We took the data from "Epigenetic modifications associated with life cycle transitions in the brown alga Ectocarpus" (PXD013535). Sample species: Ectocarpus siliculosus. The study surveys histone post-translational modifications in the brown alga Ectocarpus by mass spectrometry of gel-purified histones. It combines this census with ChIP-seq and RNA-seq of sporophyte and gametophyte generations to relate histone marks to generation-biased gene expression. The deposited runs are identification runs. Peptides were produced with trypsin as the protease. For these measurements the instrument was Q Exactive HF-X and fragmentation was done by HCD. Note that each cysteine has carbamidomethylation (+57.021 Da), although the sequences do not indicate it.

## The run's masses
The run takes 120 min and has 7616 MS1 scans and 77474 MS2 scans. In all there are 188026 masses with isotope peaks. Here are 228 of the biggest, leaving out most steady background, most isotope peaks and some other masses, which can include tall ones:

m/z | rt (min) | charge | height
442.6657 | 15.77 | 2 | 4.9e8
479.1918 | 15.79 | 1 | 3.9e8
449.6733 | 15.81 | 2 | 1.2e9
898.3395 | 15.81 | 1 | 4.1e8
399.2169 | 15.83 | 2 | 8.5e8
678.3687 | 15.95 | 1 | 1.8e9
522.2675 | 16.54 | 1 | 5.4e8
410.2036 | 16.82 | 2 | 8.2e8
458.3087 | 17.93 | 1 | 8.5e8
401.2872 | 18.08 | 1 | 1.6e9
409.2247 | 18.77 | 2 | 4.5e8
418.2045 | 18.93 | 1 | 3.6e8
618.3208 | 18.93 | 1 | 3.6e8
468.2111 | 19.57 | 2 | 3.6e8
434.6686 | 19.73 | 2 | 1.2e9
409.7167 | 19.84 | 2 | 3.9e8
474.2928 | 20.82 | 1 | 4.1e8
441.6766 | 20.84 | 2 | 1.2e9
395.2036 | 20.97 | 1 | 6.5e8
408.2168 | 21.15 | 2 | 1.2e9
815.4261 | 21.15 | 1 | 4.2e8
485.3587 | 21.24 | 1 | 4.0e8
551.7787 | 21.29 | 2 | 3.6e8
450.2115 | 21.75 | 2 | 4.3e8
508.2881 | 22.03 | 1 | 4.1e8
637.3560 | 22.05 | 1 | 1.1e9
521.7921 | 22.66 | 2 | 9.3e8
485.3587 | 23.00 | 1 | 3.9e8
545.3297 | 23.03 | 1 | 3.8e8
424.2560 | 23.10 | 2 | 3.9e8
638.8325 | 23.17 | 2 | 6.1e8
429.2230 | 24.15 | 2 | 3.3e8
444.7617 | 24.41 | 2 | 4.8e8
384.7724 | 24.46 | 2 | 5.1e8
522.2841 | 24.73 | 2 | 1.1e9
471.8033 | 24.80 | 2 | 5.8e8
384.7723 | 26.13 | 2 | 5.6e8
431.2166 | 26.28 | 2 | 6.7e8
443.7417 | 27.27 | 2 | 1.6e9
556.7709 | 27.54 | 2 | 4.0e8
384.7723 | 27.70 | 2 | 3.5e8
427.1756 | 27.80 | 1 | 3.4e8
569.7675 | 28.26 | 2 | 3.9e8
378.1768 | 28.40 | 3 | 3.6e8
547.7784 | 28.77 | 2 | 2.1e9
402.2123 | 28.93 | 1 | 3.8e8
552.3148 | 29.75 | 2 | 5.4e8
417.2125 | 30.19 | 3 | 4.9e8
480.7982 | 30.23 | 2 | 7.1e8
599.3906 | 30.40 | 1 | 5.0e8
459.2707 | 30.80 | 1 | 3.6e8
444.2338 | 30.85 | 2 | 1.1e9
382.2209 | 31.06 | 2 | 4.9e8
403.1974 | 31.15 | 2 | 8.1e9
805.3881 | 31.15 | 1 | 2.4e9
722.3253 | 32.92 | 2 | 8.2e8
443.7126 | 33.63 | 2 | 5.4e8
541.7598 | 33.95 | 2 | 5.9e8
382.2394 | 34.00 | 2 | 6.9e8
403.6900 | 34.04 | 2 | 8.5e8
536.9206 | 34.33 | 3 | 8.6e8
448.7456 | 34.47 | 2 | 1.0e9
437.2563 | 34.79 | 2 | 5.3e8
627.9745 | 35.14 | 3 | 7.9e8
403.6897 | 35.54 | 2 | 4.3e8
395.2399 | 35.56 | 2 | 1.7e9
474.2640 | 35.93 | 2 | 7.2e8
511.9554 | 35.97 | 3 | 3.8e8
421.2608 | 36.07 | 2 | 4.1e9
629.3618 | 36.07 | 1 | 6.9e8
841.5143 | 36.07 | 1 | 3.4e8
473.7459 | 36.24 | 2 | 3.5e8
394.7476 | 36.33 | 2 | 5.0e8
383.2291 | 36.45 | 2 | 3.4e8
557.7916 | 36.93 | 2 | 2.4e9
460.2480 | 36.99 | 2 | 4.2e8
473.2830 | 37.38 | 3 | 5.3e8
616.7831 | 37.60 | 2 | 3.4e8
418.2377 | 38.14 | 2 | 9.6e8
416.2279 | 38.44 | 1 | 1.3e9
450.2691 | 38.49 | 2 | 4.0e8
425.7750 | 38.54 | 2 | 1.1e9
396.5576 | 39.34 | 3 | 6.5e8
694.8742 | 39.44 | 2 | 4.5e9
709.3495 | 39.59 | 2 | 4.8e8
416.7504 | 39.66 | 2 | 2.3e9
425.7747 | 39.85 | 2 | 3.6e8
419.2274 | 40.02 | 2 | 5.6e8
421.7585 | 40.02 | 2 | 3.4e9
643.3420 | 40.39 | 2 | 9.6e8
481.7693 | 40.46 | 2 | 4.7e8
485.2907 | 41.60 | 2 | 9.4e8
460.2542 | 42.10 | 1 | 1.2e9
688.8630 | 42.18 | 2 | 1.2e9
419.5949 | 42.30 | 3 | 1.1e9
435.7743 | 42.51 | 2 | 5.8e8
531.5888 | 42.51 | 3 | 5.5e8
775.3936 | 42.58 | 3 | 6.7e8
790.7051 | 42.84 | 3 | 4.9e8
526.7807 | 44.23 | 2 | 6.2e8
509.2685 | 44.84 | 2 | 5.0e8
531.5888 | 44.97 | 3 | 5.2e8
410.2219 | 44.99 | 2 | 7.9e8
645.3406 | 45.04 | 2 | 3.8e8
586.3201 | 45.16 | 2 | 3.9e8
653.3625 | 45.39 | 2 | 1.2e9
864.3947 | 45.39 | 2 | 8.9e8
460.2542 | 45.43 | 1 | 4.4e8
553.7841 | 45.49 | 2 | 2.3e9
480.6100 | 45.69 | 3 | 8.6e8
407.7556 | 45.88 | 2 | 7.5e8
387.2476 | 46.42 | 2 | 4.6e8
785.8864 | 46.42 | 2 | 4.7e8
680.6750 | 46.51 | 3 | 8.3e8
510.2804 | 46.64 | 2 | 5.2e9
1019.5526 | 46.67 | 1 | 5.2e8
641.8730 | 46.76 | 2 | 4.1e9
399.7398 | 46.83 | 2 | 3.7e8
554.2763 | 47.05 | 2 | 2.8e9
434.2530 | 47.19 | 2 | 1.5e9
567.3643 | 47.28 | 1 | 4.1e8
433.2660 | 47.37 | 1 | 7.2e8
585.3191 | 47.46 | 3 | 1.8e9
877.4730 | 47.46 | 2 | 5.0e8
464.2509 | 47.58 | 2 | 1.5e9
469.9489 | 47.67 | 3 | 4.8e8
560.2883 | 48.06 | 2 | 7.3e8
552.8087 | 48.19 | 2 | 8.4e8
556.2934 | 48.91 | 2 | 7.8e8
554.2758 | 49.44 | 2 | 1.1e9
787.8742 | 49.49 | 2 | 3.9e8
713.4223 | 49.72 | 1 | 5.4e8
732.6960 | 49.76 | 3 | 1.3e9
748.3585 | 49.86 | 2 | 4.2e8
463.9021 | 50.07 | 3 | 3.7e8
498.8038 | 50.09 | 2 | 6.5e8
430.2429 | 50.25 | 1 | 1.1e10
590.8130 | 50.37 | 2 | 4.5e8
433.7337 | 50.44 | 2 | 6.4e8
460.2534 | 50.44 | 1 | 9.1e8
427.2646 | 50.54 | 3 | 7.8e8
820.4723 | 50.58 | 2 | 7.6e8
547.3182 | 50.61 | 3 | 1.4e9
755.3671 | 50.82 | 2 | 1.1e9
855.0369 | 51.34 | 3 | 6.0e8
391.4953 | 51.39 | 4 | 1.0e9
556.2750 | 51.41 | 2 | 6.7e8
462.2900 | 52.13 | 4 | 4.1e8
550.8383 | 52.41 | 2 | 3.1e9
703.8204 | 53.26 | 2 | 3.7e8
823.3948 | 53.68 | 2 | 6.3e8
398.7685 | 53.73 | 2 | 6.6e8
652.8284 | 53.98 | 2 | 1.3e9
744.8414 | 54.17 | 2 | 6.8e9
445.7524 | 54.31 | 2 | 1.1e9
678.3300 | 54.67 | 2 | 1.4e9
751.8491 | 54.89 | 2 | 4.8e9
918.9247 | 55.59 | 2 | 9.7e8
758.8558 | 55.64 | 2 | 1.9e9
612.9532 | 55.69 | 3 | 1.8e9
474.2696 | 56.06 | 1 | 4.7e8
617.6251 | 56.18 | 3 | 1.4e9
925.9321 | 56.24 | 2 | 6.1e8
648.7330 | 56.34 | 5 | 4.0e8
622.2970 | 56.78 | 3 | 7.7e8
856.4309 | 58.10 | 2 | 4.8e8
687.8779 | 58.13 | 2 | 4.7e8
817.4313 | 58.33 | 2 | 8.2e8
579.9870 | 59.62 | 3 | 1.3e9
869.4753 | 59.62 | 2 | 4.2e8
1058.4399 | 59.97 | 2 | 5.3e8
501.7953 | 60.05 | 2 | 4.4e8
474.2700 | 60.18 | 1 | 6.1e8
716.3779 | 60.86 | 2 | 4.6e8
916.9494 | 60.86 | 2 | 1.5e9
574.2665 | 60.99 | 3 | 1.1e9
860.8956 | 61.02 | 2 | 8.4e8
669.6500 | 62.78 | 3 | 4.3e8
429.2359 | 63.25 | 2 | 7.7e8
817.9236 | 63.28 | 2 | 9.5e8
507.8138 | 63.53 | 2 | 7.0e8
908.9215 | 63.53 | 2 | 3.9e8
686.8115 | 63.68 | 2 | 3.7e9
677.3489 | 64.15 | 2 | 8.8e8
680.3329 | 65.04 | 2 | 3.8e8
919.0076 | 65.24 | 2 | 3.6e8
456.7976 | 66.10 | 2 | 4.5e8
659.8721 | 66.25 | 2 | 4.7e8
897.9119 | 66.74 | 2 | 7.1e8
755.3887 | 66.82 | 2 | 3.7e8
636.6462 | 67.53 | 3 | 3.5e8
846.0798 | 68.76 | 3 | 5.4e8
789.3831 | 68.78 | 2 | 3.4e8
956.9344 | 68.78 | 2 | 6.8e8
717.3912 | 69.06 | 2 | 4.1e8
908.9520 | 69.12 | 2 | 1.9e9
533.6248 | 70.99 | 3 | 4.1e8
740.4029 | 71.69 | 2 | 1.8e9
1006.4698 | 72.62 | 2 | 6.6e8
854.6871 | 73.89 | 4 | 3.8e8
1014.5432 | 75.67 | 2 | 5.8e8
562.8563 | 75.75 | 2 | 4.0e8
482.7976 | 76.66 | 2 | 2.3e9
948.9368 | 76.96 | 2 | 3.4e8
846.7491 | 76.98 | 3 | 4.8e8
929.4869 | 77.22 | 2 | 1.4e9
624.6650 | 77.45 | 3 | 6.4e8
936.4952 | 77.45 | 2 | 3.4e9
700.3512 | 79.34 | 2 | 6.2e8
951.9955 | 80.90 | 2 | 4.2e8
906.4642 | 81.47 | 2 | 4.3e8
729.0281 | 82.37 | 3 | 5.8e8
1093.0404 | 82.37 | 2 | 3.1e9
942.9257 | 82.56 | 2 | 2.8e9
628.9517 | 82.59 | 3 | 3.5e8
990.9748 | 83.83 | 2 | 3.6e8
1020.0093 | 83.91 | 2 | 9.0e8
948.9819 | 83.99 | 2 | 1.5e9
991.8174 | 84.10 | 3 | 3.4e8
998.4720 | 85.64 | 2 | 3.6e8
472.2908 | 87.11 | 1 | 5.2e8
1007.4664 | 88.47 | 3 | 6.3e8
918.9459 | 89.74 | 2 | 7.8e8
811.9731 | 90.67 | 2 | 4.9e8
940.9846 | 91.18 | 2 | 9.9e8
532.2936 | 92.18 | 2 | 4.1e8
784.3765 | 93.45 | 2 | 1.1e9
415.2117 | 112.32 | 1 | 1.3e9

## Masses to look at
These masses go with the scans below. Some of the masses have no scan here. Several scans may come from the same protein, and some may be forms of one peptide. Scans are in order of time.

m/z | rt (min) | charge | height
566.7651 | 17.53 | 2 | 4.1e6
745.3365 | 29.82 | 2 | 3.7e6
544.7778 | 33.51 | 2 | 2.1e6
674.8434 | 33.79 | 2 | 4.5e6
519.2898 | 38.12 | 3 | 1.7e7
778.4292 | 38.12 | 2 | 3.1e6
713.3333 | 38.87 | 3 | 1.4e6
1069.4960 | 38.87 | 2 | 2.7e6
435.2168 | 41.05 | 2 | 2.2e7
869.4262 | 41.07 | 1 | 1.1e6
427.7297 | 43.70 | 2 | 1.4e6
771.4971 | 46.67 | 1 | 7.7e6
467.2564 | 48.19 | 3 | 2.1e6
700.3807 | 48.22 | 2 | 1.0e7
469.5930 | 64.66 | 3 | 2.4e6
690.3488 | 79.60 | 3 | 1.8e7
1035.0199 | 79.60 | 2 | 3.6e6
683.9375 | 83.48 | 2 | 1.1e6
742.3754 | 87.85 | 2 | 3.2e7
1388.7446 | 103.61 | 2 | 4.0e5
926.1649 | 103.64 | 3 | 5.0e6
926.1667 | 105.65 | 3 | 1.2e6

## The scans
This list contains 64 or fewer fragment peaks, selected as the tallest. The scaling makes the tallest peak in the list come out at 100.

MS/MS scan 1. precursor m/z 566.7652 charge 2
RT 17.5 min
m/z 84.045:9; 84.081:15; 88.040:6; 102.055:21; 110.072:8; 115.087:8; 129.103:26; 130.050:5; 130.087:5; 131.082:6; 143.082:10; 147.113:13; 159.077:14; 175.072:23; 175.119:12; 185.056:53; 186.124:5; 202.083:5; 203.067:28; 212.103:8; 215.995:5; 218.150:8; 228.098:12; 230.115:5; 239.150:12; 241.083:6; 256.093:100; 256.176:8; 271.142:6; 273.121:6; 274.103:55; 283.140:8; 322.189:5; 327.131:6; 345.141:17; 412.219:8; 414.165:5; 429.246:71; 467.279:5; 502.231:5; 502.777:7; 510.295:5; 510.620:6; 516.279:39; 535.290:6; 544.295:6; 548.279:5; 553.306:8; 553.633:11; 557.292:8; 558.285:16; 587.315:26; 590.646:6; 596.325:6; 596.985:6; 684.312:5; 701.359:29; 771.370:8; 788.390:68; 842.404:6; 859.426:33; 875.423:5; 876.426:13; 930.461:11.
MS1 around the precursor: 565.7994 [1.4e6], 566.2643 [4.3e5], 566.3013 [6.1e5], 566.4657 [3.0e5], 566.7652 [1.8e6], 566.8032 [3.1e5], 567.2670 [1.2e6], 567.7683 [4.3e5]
Labelled peaks: 84.081 = Imm-K-NH3, 88.040 = a1, 115.087 = int. AA-CO, 129.103 = y1-H2O, 130.087 = y1-NH3, 131.082 = int. SA-CO, 143.082 = int. AA, 147.113 = y1, 159.077 = int. SA, 175.072 = a2, 185.056 = b2-H2O, 202.083 = int. SN, 203.067 = b2, 212.103 = int. PN, 218.150 = y2, 230.115 = int. SAA, 256.093 = b3-H2O, 273.121 = int. ASN, 274.103 = b3, 283.140 = int. PNA, 327.131 = b4-H2O, 345.141 = b4, 412.219 = y4-NH3, 414.165 = b5-H2O, 429.246 = y4, 516.279 = y5, 587.315 = y6, 701.359 = y7, 771.370 = y8-NH3, 788.390 = y8, 842.404 = y9-NH3, 859.426 = y9, 930.461 = y10
Plausible peptides:
  DSAASNASPNAK (99%)

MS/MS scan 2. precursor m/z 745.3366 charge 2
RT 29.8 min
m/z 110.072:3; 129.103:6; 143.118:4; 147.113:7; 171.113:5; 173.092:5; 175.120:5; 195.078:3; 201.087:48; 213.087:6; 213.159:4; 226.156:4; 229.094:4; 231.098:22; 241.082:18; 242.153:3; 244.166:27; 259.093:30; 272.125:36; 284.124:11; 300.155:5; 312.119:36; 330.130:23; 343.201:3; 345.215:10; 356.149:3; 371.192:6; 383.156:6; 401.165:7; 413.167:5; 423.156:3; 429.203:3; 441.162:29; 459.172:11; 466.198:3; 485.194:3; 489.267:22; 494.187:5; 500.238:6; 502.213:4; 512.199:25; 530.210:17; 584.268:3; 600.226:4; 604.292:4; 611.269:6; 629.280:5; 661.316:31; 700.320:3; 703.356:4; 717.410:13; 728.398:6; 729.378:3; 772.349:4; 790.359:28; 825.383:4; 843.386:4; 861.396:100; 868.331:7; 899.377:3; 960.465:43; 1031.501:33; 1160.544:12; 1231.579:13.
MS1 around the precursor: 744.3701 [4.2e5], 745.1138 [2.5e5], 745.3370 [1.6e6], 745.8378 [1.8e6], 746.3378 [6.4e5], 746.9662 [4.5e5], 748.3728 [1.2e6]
Labelled peaks: 129.103 = y1-H2O, 143.118 = int. AV-CO, 147.113 = y1, 171.113 = int. AV, 173.092 = int. EA-CO, 201.087 = int. EA, 226.156 = y2-H2O, 231.098 = a2, 241.082 = b2-H2O, 244.166 = y2, 259.093 = b2, 272.125 = int. AEA, 300.155 = int. EAV, 312.119 = b3-H2O, 330.130 = b3, 345.215 = y3, 371.192 = int. AEAV, 401.165 = int. EAEA, 441.162 = b4-H2O, 459.172 = b4, 489.267 = y5, 502.213 = a5, 512.199 = b5-H2O, 530.210 = b5, 604.292 = y6, 611.269 = b6-H2O, 629.280 = b6, 661.316 = y7, 700.320 = b7, 772.349 = y8-H2O, 790.359 = y8, 843.386 = y9-H2O, 861.396 = y9, 960.465 = y10, 1031.501 = y11, 1160.544 = y12, 1231.579 = y13
Plausible peptides:
  EEAEAVAEGDGSTPK (99%)

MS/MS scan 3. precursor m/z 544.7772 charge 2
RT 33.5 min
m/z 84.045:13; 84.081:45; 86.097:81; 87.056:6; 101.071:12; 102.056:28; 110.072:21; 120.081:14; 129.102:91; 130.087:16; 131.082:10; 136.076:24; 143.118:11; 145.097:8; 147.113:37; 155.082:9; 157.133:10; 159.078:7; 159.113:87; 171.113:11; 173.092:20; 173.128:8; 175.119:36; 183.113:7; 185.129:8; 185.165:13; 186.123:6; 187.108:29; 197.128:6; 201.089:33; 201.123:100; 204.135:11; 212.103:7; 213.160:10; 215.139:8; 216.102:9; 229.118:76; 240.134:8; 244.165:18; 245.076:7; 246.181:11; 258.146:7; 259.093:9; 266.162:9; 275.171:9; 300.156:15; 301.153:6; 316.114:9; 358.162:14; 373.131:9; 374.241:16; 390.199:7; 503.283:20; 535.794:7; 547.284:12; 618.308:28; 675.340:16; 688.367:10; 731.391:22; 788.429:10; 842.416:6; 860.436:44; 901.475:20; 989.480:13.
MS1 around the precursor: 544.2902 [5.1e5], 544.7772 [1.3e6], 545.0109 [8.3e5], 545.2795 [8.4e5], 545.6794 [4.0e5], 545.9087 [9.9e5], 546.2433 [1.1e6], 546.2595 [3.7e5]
Labelled peaks: 84.045 = Imm-E-H2O, 84.081 = Imm-K-NH3, 86.097 = Imm-L/I, 102.056 = Imm-E, 129.102 = y1-H2O, 130.087 = y1-NH3, 147.113 = y1, 201.123 = a2, 229.118 = b2, 246.181 = y2, 358.162 = b3, 374.241 = y4, 503.283 = y5, 618.308 = y6, 731.391 = y7, 860.436 = y8, 989.480 = y9
Plausible peptides:
  VEEIDEGAVK (99%)
Likely interfering peptide: SVGGVANLDQK [z=2] - 187.108 = b2, 275.171 = y2, 301.153 = b4, 390.199 = y3, 688.367 = y6, 901.475 = y9

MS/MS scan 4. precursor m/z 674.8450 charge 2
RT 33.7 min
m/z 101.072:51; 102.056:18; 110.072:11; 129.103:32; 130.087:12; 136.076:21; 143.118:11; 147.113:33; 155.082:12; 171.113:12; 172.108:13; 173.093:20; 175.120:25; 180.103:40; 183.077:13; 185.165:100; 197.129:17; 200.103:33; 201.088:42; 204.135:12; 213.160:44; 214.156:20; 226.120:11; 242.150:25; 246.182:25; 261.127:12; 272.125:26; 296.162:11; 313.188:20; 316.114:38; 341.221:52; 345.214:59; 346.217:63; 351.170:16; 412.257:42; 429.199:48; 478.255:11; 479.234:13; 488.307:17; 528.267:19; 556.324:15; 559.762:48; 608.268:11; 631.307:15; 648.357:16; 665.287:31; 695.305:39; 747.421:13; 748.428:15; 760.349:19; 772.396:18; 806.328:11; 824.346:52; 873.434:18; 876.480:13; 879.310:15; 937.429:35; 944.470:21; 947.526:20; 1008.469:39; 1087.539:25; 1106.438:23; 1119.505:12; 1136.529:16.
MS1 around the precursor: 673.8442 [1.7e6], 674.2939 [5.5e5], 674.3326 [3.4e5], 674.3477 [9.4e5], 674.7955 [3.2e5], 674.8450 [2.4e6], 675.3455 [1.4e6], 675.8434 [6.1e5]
Labelled peaks: 101.072 = Imm-Q, 102.056 = a1, 129.103 = y1-H2O, 130.087 = y1-NH3, 147.113 = y1, 173.093 = a2, 183.077 = b2-H2O, 201.088 = b2, 272.125 = b3, 478.255 = y4, 648.357 = y6, 747.421 = y7, 748.428 = y7 isotope
Plausible peptides:
  EAAEAQVAVETTK picked at isotope +2 (70%)
  EAAEAETVAKGSGK picked at isotope +1 (5%)
  something unlisted (25%)
Different peptides fit this precursor.

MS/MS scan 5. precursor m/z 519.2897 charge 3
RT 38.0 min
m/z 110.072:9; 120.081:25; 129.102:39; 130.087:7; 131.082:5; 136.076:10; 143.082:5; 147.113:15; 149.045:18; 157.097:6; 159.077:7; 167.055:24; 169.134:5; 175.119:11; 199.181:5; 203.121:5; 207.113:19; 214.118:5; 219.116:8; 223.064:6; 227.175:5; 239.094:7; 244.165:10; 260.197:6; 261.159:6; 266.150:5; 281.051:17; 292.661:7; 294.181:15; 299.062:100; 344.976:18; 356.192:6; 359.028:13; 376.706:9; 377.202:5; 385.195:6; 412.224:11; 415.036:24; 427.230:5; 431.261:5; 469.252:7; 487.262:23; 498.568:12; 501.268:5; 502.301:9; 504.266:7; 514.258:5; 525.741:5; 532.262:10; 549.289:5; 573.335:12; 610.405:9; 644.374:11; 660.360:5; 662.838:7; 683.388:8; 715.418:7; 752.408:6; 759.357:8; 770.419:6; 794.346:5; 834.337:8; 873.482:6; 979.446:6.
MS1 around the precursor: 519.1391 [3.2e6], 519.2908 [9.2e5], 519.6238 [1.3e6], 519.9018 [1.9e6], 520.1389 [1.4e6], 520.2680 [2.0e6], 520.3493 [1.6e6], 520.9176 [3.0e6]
Labelled peaks: 129.102 = y1-H2O, 130.087 = y1-NH3, 147.113 = y1, 214.118 = int. AAA, 292.661 = b6²⁺, 376.706 = b8-H2O²⁺, 377.202 = b8-NH3²⁺, 412.224 = b9-H2O²⁺, 431.261 = y5, 469.252 = b5-H2O, 487.262 = b5, 502.301 = y6, 573.335 = y7, 644.374 = y8, 683.388 = b7, 715.418 = y9, 752.408 = b8-H2O, 770.419 = b8, 873.482 = y11
Plausible peptides:
  RTAGTPVSAAAAAAAAAK (99%)

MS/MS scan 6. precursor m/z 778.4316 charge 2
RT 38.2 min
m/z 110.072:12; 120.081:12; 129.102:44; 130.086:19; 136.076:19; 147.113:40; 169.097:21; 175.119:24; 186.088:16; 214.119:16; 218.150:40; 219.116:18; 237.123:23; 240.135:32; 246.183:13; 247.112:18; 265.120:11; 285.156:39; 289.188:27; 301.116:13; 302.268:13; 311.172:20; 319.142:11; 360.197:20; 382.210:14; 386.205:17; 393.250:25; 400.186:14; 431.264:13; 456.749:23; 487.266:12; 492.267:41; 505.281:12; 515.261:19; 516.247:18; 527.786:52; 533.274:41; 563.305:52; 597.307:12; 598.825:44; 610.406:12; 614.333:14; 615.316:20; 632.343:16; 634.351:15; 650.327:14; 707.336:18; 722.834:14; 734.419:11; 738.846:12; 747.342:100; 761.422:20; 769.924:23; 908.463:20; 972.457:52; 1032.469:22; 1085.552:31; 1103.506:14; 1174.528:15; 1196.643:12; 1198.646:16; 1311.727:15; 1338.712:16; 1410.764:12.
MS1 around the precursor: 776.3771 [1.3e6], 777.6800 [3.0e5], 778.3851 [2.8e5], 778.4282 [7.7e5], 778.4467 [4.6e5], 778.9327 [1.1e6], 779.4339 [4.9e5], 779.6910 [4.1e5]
Same neutral mass as scan 5, at another charge and at about the same time. Shared peaks include that scan's b5, y1 and y5.
Labelled peaks: 129.102 = y1-H2O, 130.086 = y1-NH3, 147.113 = y1, 214.119 = int. AAA, 218.150 = y2, 285.156 = int. AAAA, 289.188 = y3, 431.264 = y5, 456.749 = b10²⁺, 487.266 = b5, 492.267 = b11²⁺, 527.786 = b12²⁺, 563.305 = b13²⁺, 598.825 = b14²⁺, 614.333 = y15²⁺, 634.351 = b15²⁺, 769.924 = precursor-NH3²⁺, 1196.643 = b14, 1338.712 = b16
Plausible peptides:
  RTAGTPVSAAAAAAAAAK (99%)

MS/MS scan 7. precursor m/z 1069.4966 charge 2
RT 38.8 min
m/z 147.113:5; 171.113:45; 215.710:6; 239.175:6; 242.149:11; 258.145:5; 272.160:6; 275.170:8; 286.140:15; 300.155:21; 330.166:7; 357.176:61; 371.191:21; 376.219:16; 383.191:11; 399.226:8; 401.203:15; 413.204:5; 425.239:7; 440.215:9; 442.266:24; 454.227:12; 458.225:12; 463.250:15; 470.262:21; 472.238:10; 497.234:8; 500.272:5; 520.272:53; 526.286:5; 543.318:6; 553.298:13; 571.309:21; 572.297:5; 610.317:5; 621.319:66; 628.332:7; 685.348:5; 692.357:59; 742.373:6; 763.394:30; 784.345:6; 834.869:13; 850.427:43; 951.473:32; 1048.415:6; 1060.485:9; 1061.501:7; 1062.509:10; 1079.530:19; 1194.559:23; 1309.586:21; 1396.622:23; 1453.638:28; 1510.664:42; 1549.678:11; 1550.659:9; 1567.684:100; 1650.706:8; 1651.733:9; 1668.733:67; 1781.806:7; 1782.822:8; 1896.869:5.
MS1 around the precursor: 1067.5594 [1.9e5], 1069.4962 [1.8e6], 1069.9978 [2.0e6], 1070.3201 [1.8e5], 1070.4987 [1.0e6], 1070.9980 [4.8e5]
Labelled peaks: 147.113 = y1, 171.113 = b2, 242.149 = b3, 258.145 = y2-NH3, 272.160 = int. LTG, 275.170 = y2, 286.140 = int. VAD, 300.155 = int. ADL, 330.166 = int. DLT, 357.176 = b4, 376.219 = y3, 399.226 = int. VADL, 401.203 = int. ADLT, 442.266 = a5, 463.250 = y4, 470.262 = b5, 520.272 = y5, 553.298 = b6-H2O, 571.309 = b6, 610.317 = b7-H2O, 621.319 = y6, 628.332 = b7, 685.348 = b8, 692.357 = y7, 742.373 = b9, 763.394 = y8, 784.345 = y17²⁺, 834.869 = y18²⁺, 850.427 = y9, 951.473 = y10, 1060.485 = precursor-H2O²⁺, 1062.509 = y11-NH3, 1079.530 = y11, 1194.559 = y12, 1309.586 = y13, 1396.622 = y14, 1453.638 = y15, 1510.664 = y16, 1549.678 = y17-H2O, 1550.659 = y17-NH3, 1567.684 = y17, 1650.706 = y18-H2O, 1668.733 = y18, 1781.806 = y19, 1782.822 = y19 isotope
Plausible peptides:
  AVADLTGGGSDDQTSAATGSTQK (99%)

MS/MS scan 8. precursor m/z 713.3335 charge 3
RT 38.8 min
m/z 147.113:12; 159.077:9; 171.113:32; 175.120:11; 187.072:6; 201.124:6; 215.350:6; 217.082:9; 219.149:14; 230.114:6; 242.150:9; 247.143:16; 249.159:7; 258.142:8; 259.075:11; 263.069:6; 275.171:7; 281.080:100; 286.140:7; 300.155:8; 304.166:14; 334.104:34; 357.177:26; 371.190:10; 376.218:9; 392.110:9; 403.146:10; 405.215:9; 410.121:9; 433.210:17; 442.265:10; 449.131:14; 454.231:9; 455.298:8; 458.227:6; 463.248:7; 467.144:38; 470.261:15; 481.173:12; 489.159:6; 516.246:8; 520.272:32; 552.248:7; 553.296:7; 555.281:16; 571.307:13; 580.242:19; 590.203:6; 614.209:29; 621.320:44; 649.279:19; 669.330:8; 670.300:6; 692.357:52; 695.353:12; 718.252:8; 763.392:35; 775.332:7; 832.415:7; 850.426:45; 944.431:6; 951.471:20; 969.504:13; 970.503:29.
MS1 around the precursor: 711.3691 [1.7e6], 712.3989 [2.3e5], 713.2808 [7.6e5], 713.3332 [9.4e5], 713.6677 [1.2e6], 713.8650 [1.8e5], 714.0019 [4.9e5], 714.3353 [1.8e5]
The same neutral mass as scan 7, in a different charge state and at about the same time. Recurring here: that scan's y3, y4, y5, y6, y7, y8, y9 and y10.
Labelled peaks: 147.113 = y1, 171.113 = b2, 230.114 = int. SAA, 242.150 = b3, 258.142 = y2-NH3, 275.171 = y2, 286.140 = int. VAD, 300.155 = int. ADL, 357.177 = b4, 376.218 = y3, 442.265 = a5, 463.248 = y4, 470.261 = b5, 520.272 = y5, 553.296 = b6-H2O, 571.307 = b6, 621.320 = y6, 692.357 = y7, 763.392 = y8, 775.332 = y17-H2O²⁺, 832.415 = y9-H2O, 850.426 = y9, 944.431 = b11, 951.471 = y10
Plausible peptides:
  AVADLTGGGSDDQTSAATGSTQK (99%)

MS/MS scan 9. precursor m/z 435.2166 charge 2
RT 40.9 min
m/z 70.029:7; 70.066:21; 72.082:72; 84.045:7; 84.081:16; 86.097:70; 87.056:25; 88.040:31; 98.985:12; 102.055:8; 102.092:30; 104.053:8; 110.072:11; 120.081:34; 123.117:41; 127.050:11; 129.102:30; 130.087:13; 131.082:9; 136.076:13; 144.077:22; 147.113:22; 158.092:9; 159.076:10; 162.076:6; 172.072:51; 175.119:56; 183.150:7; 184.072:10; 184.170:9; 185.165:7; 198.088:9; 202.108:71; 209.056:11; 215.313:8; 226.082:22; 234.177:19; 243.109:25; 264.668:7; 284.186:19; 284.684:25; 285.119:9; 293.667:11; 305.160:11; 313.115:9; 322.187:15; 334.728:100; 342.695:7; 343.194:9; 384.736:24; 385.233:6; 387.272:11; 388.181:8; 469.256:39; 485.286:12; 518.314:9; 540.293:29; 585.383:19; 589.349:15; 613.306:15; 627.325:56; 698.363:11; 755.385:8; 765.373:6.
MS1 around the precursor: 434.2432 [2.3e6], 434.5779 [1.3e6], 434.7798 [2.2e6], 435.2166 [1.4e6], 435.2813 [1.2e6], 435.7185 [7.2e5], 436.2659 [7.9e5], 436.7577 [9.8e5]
Labelled peaks: 87.056 = a1, 120.081 = Imm-F, 144.077 = a2, 158.092 = y1-NH3, 172.072 = b2, 175.119 = y1, 226.082 = b3-NH3, 243.109 = b3, 305.160 = y2-NH3, 313.115 = b4-NH3, 322.187 = y2, 469.256 = y3, 540.293 = y4, 627.325 = y5, 698.363 = y6, 755.385 = y7
Plausible peptides:
  NGASAFFR (99%)
Likely interfering peptide: VNRNEVAMVLR [z=3] - 387.272 = y3, 518.314 = y4, 589.349 = y5, 613.306 = b5

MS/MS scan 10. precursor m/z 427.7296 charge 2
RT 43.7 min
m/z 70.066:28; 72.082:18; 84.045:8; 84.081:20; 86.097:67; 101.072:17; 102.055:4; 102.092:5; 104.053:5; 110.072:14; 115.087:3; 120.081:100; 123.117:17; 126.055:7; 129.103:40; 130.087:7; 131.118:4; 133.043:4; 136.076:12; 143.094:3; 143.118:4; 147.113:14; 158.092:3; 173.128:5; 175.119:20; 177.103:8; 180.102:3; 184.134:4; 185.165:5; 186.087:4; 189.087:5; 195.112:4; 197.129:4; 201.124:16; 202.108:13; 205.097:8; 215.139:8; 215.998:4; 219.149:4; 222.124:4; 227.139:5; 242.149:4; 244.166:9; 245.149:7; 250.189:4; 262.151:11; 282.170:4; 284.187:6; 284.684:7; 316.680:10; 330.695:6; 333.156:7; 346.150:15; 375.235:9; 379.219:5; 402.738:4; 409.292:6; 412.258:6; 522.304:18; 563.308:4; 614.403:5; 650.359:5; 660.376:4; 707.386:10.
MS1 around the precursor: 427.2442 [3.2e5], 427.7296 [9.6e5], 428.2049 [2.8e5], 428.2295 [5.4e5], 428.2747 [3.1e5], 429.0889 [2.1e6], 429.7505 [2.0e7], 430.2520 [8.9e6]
Labelled peaks: 84.045 = Imm-Q-NH3, 86.097 = Imm-L/I, 101.072 = Imm-Q, 120.081 = Imm-F, 158.092 = y1-NH3, 175.119 = y1, 177.103 = a2, 205.097 = b2, 262.151 = y2, 316.680 = y5-H2O²⁺, 333.156 = b3, 375.235 = y3, 522.304 = y4, 650.359 = y5, 707.386 = y6
Plausible peptides:
  FGQFISR (99%)

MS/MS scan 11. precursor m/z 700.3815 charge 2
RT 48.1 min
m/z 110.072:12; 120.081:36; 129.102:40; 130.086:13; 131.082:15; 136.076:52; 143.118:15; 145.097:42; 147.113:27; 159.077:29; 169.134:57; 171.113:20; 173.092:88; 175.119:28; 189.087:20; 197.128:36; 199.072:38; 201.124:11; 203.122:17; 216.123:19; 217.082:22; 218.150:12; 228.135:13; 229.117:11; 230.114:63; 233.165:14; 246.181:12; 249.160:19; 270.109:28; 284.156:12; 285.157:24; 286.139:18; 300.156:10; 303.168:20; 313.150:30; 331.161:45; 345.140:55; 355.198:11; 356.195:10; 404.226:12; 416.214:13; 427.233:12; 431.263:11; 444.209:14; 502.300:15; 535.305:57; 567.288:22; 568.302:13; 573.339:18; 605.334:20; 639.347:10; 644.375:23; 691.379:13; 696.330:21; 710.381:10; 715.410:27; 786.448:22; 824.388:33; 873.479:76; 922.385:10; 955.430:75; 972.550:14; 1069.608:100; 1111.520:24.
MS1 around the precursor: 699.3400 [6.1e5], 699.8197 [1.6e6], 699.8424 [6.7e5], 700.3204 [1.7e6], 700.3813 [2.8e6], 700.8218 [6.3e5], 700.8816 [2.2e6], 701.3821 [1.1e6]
Compared with scan 5, the neutral mass is about 156.10 Da lighter. Shared peaks include scan 5's y1, y5, y6, y7, y8, y9 and y11. Moved by the same mass: scan 5's b5 to 331.161 (b4 here).
Labelled peaks: 129.102 = y1-H2O, 130.086 = y1-NH3, 131.082 = int. GT-CO, 145.097 = a2, 147.113 = y1, 159.077 = int. GT, 169.134 = int. PV-CO, 173.092 = b2, 197.128 = int. PV, 201.124 = y2-NH3, 218.150 = y2, 230.114 = b3, 285.157 = int. AAAA, 303.168 = a4, 313.150 = b4-H2O, 331.161 = b4, 355.198 = int. GTPV, 431.263 = y5, 502.300 = y6, 535.305 = y13²⁺, 573.339 = y7, 605.334 = y15-H2O²⁺, 644.375 = y8, 691.379 = precursor-H2O²⁺, 715.410 = y9, 786.448 = y10, 873.479 = y11, 972.550 = y12, 1069.608 = y13
Plausible peptides:
  TAGTPVSAAAAAAAAAK (99%)
Likely interfering peptide: DTAGVMQEYTQR [z=2] - 175.119 = y1, 217.082 = b2, 345.140 = b4, 404.226 = y3, 444.209 = b5, 567.288 = y4, 696.330 = y5, 824.388 = y6, 955.430 = y7, 1111.520 = y9

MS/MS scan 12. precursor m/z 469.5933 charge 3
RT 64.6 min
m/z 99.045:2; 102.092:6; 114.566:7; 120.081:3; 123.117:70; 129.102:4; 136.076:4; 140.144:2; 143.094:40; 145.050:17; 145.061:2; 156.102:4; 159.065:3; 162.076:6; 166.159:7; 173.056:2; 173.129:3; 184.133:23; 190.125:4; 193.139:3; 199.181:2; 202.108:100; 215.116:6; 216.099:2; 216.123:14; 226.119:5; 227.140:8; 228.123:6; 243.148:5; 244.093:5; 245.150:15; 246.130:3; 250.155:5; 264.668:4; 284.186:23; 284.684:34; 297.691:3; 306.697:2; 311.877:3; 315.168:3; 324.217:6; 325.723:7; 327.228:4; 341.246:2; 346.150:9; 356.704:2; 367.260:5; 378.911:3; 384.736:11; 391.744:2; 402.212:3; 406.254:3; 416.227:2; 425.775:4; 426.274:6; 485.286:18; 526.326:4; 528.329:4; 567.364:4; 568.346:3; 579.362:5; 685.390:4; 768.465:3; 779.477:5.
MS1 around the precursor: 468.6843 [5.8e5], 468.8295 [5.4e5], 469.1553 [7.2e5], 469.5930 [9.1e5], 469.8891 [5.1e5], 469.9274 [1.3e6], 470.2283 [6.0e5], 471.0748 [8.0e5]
Labelled peaks: none
Plausible peptides: none found

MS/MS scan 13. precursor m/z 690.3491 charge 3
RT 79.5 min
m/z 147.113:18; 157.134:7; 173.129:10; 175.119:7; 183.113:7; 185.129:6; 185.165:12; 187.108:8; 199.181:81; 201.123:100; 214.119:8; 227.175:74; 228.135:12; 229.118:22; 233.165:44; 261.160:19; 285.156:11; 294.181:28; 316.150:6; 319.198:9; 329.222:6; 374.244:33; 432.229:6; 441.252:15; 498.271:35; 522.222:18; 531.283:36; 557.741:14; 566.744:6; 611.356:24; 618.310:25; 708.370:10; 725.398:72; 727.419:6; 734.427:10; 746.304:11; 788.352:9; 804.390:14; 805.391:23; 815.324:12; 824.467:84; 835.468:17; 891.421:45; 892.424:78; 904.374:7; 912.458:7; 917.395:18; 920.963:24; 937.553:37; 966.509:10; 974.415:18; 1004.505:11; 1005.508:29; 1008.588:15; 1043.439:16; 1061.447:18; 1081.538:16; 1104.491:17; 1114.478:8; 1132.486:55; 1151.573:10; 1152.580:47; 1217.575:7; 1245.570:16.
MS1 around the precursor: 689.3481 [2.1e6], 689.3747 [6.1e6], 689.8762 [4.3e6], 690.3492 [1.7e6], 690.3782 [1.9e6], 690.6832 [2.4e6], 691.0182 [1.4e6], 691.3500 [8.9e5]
Labelled peaks: 147.113 = y1, 157.134 = int. AL-CO, 185.129 = int. AL, 201.123 = a2, 214.119 = int. VN, 228.135 = int. NL, 229.118 = b2, 285.156 = int. NLG, 294.181 = y2, 316.150 = b3, 441.252 = y3, 498.271 = y4, 522.222 = b10-H2O²⁺, 557.741 = b11-H2O²⁺, 566.744 = b11²⁺, 611.356 = y5, 708.370 = y6-NH3, 725.398 = y6, 788.352 = b7, 824.467 = y7, 912.458 = y17-NH3²⁺, 917.395 = b8, 920.963 = y17²⁺, 937.553 = y8, 974.415 = b9, 1008.588 = y9, 1043.439 = b10-H2O, 1061.447 = b10, 1104.491 = a11, 1114.478 = b11-H2O, 1132.486 = b11, 1217.575 = a12, 1245.570 = b12
Plausible peptides:
  DLSNRDSEGSALVNLGFFK (99%)
Likely interfering peptide: LIFISWSPDTAK [z=2] - 227.175 = b2, 319.198 = y3, 374.244 = b3, 618.310 = y6, 804.390 = y7, 891.421 = y8, 1004.505 = y9, 1151.573 = y10

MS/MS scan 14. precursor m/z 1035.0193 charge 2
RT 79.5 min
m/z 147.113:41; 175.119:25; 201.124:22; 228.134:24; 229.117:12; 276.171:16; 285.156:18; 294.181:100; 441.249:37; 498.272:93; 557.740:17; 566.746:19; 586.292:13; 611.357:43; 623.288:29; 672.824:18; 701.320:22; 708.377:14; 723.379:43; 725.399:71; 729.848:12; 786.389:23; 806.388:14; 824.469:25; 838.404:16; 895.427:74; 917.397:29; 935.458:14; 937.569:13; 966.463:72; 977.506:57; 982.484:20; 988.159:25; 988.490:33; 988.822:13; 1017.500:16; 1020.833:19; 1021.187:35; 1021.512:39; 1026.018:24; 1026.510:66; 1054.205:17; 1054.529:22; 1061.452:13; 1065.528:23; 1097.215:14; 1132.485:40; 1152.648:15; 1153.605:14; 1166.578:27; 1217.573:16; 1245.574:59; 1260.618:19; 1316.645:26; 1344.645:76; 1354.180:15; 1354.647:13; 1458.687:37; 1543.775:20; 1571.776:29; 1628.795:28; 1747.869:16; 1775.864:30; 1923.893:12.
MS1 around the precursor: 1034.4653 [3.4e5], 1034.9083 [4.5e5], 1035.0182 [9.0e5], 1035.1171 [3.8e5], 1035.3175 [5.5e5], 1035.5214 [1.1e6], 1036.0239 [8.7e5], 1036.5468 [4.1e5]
Same neutral mass as scan 13, in a different charge state and at about the same time. Shared peaks include that scan's b12, y1, y2, y3, y4, y5, y6 and y7.
Labelled peaks: 147.113 = y1, 201.124 = a2, 228.134 = int. NL, 229.117 = b2, 276.171 = y2-H2O, 285.156 = int. NLG, 294.181 = y2, 441.249 = y3, 498.272 = y4, 557.740 = b11-H2O²⁺, 566.746 = b11²⁺, 586.292 = b5, 611.357 = y5, 623.288 = b12²⁺, 672.824 = b13²⁺, 701.320 = b6, 708.377 = y6-NH3, 725.399 = y6, 729.848 = b14²⁺, 786.389 = b15²⁺, 806.388 = b16-NH3²⁺, 824.469 = y7, 917.397 = b8, 977.506 = y18²⁺, 1026.018 = precursor-H2O²⁺, 1026.510 = precursor-NH3²⁺, 1061.452 = b10, 1132.485 = b11, 1152.648 = y11, 1217.573 = a12, 1245.574 = b12, 1316.645 = a13, 1344.645 = b13, 1458.687 = b14, 1543.775 = a15, 1571.776 = b15, 1628.795 = b16, 1747.869 = a17, 1775.864 = b17
Plausible peptides:
  DLSNRDSEGSALVNLGFFK (99%)

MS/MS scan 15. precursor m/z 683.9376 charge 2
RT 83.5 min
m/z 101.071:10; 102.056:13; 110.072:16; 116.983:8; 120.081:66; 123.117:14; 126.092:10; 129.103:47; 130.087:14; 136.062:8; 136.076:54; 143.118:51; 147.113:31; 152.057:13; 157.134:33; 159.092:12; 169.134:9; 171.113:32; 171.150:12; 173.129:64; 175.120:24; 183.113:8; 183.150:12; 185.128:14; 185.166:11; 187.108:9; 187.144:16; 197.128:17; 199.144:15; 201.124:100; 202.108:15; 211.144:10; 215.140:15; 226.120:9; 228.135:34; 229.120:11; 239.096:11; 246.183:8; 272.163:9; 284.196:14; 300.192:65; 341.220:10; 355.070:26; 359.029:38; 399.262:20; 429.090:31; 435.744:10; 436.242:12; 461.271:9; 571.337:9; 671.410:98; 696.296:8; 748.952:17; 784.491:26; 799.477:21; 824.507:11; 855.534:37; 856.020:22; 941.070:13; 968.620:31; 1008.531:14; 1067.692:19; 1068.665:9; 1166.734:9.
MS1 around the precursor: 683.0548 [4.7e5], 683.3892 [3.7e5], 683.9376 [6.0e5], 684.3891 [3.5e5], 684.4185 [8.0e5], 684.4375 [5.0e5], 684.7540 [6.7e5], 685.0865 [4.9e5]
Labelled peaks: 129.103 = y1-H2O, 130.087 = y1-NH3, 147.113 = y1, 173.129 = a2, 183.113 = b2-H2O, 201.124 = b2, 284.196 = int. VLA, 300.192 = b3, 399.262 = b4, 461.271 = y4, 671.410 = y6, 784.491 = y7, 855.534 = y8, 968.620 = y9, 1067.692 = y10, 1166.734 = y11
Plausible peptides:
  TVVVLAIPLSNLK (99%)

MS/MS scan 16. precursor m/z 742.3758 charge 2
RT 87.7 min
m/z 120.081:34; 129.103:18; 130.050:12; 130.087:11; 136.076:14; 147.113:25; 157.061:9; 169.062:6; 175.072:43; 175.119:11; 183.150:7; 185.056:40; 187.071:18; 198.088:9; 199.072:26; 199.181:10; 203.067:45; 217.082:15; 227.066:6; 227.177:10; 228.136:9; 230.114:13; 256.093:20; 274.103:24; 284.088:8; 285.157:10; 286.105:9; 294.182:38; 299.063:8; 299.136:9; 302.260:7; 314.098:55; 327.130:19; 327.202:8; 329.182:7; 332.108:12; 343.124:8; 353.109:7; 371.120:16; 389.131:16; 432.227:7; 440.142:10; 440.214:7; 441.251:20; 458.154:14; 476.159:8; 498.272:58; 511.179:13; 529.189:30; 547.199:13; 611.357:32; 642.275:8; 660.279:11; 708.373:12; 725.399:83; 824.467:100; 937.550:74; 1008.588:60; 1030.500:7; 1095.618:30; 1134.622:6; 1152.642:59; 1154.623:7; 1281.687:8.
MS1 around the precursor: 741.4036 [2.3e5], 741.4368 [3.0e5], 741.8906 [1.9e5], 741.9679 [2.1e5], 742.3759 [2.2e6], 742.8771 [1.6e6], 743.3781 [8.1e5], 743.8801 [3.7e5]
Relative to scan 14, this peptide measures about 585.29 Da lighter. Recurring here: scan 14's y1, y2, y3, y4, y5, y6, y7 and y11. Moved by the same mass: scan 14's b8 to 332.108 (b3 here), b10 to 476.159 (b5 here), b11 to 547.199 (b6 here), b12 to 660.279 (b7 here).
Labelled peaks: 120.081 = Imm-F, 129.103 = y1-H2O, 130.087 = y1-NH3, 147.113 = y1, 169.062 = int. EG-H2O, 175.072 = a2, 185.056 = b2-H2O, 187.071 = int. EG, 199.072 = int. SE-H2O, 203.067 = b2, 217.082 = int. SE, 228.136 = int. NL, 256.093 = int. SEG-H2O, 274.103 = int. SEG, 285.157 = int. NLG, 294.182 = y2, 314.098 = b3-H2O, 327.202 = int. LVN, 329.182 = int. GSAL, 332.108 = b3, 371.120 = b4-H2O, 389.131 = b4, 432.227 = int. NLGF, 441.251 = y3, 458.154 = b5-H2O, 476.159 = b5, 498.272 = y4, 529.189 = b6-H2O, 547.199 = b6, 611.357 = y5, 642.275 = b7-H2O, 660.279 = b7, 708.373 = y6-NH3, 725.399 = y6, 824.467 = y7, 937.550 = y8, 1008.588 = y9, 1095.618 = y10, 1134.622 = y11-H2O, 1152.642 = y11, 1281.687 = y12
Plausible peptides:
  DSEGSALVNLGFFK (99%)

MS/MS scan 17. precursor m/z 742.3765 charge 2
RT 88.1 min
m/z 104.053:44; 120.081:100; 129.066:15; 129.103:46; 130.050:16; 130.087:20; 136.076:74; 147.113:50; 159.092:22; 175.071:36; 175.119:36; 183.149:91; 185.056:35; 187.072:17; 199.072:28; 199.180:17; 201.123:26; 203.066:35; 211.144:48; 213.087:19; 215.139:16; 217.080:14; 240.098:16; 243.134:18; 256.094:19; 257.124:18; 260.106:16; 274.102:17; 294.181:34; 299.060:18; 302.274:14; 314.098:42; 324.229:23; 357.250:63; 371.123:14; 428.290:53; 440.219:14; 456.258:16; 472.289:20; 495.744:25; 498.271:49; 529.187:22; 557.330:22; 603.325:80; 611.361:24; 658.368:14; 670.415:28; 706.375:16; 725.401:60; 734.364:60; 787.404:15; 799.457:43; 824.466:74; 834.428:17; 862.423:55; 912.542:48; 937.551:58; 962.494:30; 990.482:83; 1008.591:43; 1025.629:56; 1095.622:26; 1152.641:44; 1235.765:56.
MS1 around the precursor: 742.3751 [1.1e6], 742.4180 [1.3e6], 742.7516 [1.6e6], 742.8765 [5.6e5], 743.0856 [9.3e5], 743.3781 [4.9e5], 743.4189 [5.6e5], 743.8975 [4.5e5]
Same precursor as scan 16 and at about the same time. Recurring here: that scan's y4, y5, y6, y7, y8, y9, y10 and y11.
Labelled peaks: 120.081 = Imm-F, 129.103 = y1-H2O, 130.087 = y1-NH3, 147.113 = y1, 175.071 = a2, 185.056 = b2-H2O, 203.066 = b2, 256.094 = int. SEG-H2O, 274.102 = int. SEG, 294.181 = y2, 314.098 = b3-H2O, 371.123 = b4-H2O, 498.271 = y4, 529.187 = b6-H2O, 611.361 = y5, 725.401 = y6, 824.466 = y7, 937.551 = y8, 1008.591 = y9, 1095.622 = y10, 1152.641 = y11
Plausible peptides:
  DSEGSALVNLGFFK (99%)
Likely interfering peptide: ARDIFMQQPILLELEAPIK [z=3] - 357.250 = y3, 428.290 = y4, 456.258 = b4, 557.330 = y5, 603.325 = b5, 670.415 = y6, 734.364 = b6, 799.457 = y7, 862.423 = b7, 912.542 = y8, 990.482 = b8, 1025.629 = y9, 1235.765 = y11

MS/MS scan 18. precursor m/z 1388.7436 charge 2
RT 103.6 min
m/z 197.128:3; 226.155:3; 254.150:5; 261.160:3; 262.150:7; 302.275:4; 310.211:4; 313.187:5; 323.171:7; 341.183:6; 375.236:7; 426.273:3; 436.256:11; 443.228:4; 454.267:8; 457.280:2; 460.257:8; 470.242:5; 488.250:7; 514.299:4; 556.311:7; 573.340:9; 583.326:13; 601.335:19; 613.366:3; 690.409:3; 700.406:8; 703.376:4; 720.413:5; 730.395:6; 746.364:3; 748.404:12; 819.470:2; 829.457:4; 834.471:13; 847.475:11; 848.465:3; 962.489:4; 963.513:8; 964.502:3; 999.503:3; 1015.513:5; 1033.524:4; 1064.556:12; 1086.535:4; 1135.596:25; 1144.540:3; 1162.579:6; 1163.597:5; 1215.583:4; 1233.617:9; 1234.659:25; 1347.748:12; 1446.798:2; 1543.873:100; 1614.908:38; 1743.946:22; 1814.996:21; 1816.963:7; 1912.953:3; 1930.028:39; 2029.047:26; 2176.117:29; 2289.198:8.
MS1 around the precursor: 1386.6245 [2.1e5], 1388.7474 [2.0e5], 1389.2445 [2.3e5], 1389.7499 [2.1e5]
Labelled peaks: 197.128 = int. PV, 254.150 = int. GPV, 261.160 = int. LF, 262.150 = y2, 310.211 = int. PVL, 341.183 = int. SGPV, 375.236 = y3, 457.280 = int. PVLF, 460.257 = a5, 470.242 = b5-H2O, 488.250 = b5, 573.340 = a6, 583.326 = b6-H2O, 601.335 = b6, 690.409 = y6, 720.413 = a7, 730.395 = b7-H2O, 748.404 = b7, 829.457 = b8-H2O, 834.471 = y8, 847.475 = b8, 962.489 = b9, 963.513 = y9, 1015.513 = b10-H2O, 1033.524 = b10, 1064.556 = y10, 1135.596 = y11, 1162.579 = b11, 1215.583 = b12-H2O, 1233.617 = b12, 1234.659 = y12, 1347.748 = y13, 1446.798 = y14, 1543.873 = y15, 1614.908 = y16, 1743.946 = y17, 1814.996 = y18, 1912.953 = y19-NH3, 1930.028 = y19, 2029.047 = y20, 2176.117 = y21, 2289.198 = b23
Plausible peptides:
  FSGPVLFVDAEAPVIVATEGSTTIISR (99%)

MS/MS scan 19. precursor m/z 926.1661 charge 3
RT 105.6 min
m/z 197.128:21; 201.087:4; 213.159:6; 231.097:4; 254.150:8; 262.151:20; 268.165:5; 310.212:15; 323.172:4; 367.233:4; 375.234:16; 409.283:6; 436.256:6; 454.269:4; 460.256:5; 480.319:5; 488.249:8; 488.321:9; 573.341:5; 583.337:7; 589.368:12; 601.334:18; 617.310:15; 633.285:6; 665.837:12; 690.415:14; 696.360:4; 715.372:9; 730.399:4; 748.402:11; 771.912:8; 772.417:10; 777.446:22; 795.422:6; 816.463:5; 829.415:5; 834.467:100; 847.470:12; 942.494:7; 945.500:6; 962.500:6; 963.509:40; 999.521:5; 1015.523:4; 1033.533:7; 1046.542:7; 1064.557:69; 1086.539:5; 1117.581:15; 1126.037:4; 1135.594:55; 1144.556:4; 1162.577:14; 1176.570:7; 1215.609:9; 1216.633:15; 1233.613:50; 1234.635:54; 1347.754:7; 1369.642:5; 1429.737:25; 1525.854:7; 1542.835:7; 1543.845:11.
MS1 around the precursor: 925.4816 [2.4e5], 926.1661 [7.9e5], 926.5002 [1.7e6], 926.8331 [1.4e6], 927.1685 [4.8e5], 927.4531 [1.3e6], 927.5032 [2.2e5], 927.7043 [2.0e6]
Same neutral mass as scan 18, in a different charge state, but 2 min later. Shared peaks include scan 18's y2, y3, y6, y8, y9, y10, y11 and y13.
Labelled peaks: 197.128 = int. PV, 201.087 = int. AE, 213.159 = int. VL, 231.097 = int. TE, 254.150 = int. GPV, 262.151 = y2, 268.165 = int. APV, 310.212 = int. PVL, 367.233 = int. GPVL, 375.234 = y3, 409.283 = int. PVIV, 460.256 = a5, 480.319 = int. PVIVA, 488.249 = b5, 488.321 = y4, 573.341 = a6, 589.368 = y5, 601.334 = b6, 690.415 = y6, 748.402 = b7, 777.446 = y7, 816.463 = y8-H2O, 834.467 = y8, 847.470 = b8, 945.500 = y9-H2O, 962.500 = b9, 963.509 = y9, 1015.523 = b10-H2O, 1033.533 = b10, 1046.542 = y10-H2O, 1064.557 = y10, 1117.581 = y11-H2O, 1135.594 = y11, 1144.556 = b11-H2O, 1162.577 = b11, 1215.609 = b12-H2O, 1233.613 = b12, 1347.754 = y13, 1429.737 = b14, 1525.854 = y15-H2O
Plausible peptides:
  FSGPVLFVDAEAPVIVATEGSTTIISR (99%)

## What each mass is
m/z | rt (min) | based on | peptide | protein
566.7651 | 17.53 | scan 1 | DSAASNASPNAK | Uncharacterized protein (D8LK79)
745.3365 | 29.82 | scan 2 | EEAEAVAEGDGSTPK | Uncharacterized protein (D8LK79)
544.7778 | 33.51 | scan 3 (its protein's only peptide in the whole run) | VEEIDEGAVK | ATP synthase F1 complex delta/epsilon subunit N-terminal domain-containing protein (D7FXG0) (rests on one peptide)
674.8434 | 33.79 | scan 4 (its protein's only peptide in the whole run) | EAAEAQVAVETTK picked at isotope +2 (uncertain) | ATP synthase F1 complex delta/epsilon subunit N-terminal domain-containing protein (D7FXG0), if the peptide is right (rests on one peptide)
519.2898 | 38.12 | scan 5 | RTAGTPVSAAAAAAAAAK | Uncharacterized protein (D8LK79)
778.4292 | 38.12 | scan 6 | RTAGTPVSAAAAAAAAAK | Uncharacterized protein (D8LK79)
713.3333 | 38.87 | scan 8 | AVADLTGGGSDDQTSAATGSTQK | Uncharacterized protein (D8LK79)
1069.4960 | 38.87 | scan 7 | AVADLTGGGSDDQTSAATGSTQK | Uncharacterized protein (D8LK79)
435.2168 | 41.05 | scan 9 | NGASAFFR | Uncharacterized protein (D7G0Q4)
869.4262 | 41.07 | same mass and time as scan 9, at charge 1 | NGASAFFR | Uncharacterized protein (D7G0Q4)
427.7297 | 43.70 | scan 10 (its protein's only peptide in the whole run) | FGQFISR | CM-PDT-PDH (rests on one peptide)
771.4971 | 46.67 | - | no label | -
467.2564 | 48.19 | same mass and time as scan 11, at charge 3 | TAGTPVSAAAAAAAAAK | Uncharacterized protein (D8LK79)
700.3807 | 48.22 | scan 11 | TAGTPVSAAAAAAAAAK | Uncharacterized protein (D8LK79)
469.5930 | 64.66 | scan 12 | no label | -
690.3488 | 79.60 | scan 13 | DLSNRDSEGSALVNLGFFK | Uncharacterized protein (D7G0Q4)
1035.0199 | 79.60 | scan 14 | DLSNRDSEGSALVNLGFFK | Uncharacterized protein (D7G0Q4)
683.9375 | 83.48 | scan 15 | TVVVLAIPLSNLK | Uncharacterized protein (D8LK79)
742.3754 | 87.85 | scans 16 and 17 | DSEGSALVNLGFFK | Uncharacterized protein (D7G0Q4)
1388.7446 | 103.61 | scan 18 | FSGPVLFVDAEAPVIVATEGSTTIISR | Uncharacterized protein (D7G0Q4)
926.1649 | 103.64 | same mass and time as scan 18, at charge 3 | FSGPVLFVDAEAPVIVATEGSTTIISR | Uncharacterized protein (D7G0Q4)
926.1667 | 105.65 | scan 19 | FSGPVLFVDAEAPVIVATEGSTTIISR | Uncharacterized protein (D7G0Q4)

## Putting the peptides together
- Scans 1, 2, 5, 6, 7, 8, 11 and 15: 6 peptides of Uncharacterized protein (Esi_0281_0046, D8LK79). These scans cover residues 300-312, 489-526, 538-555 and 635-646 of its 662 residues.
- Scans 9, 13, 14, 16, 17, 18 and 19: 4 peptides of Uncharacterized protein (Esi_0417_0002, D7G0Q4). These scans cover residues 261-314 of its 350 residues.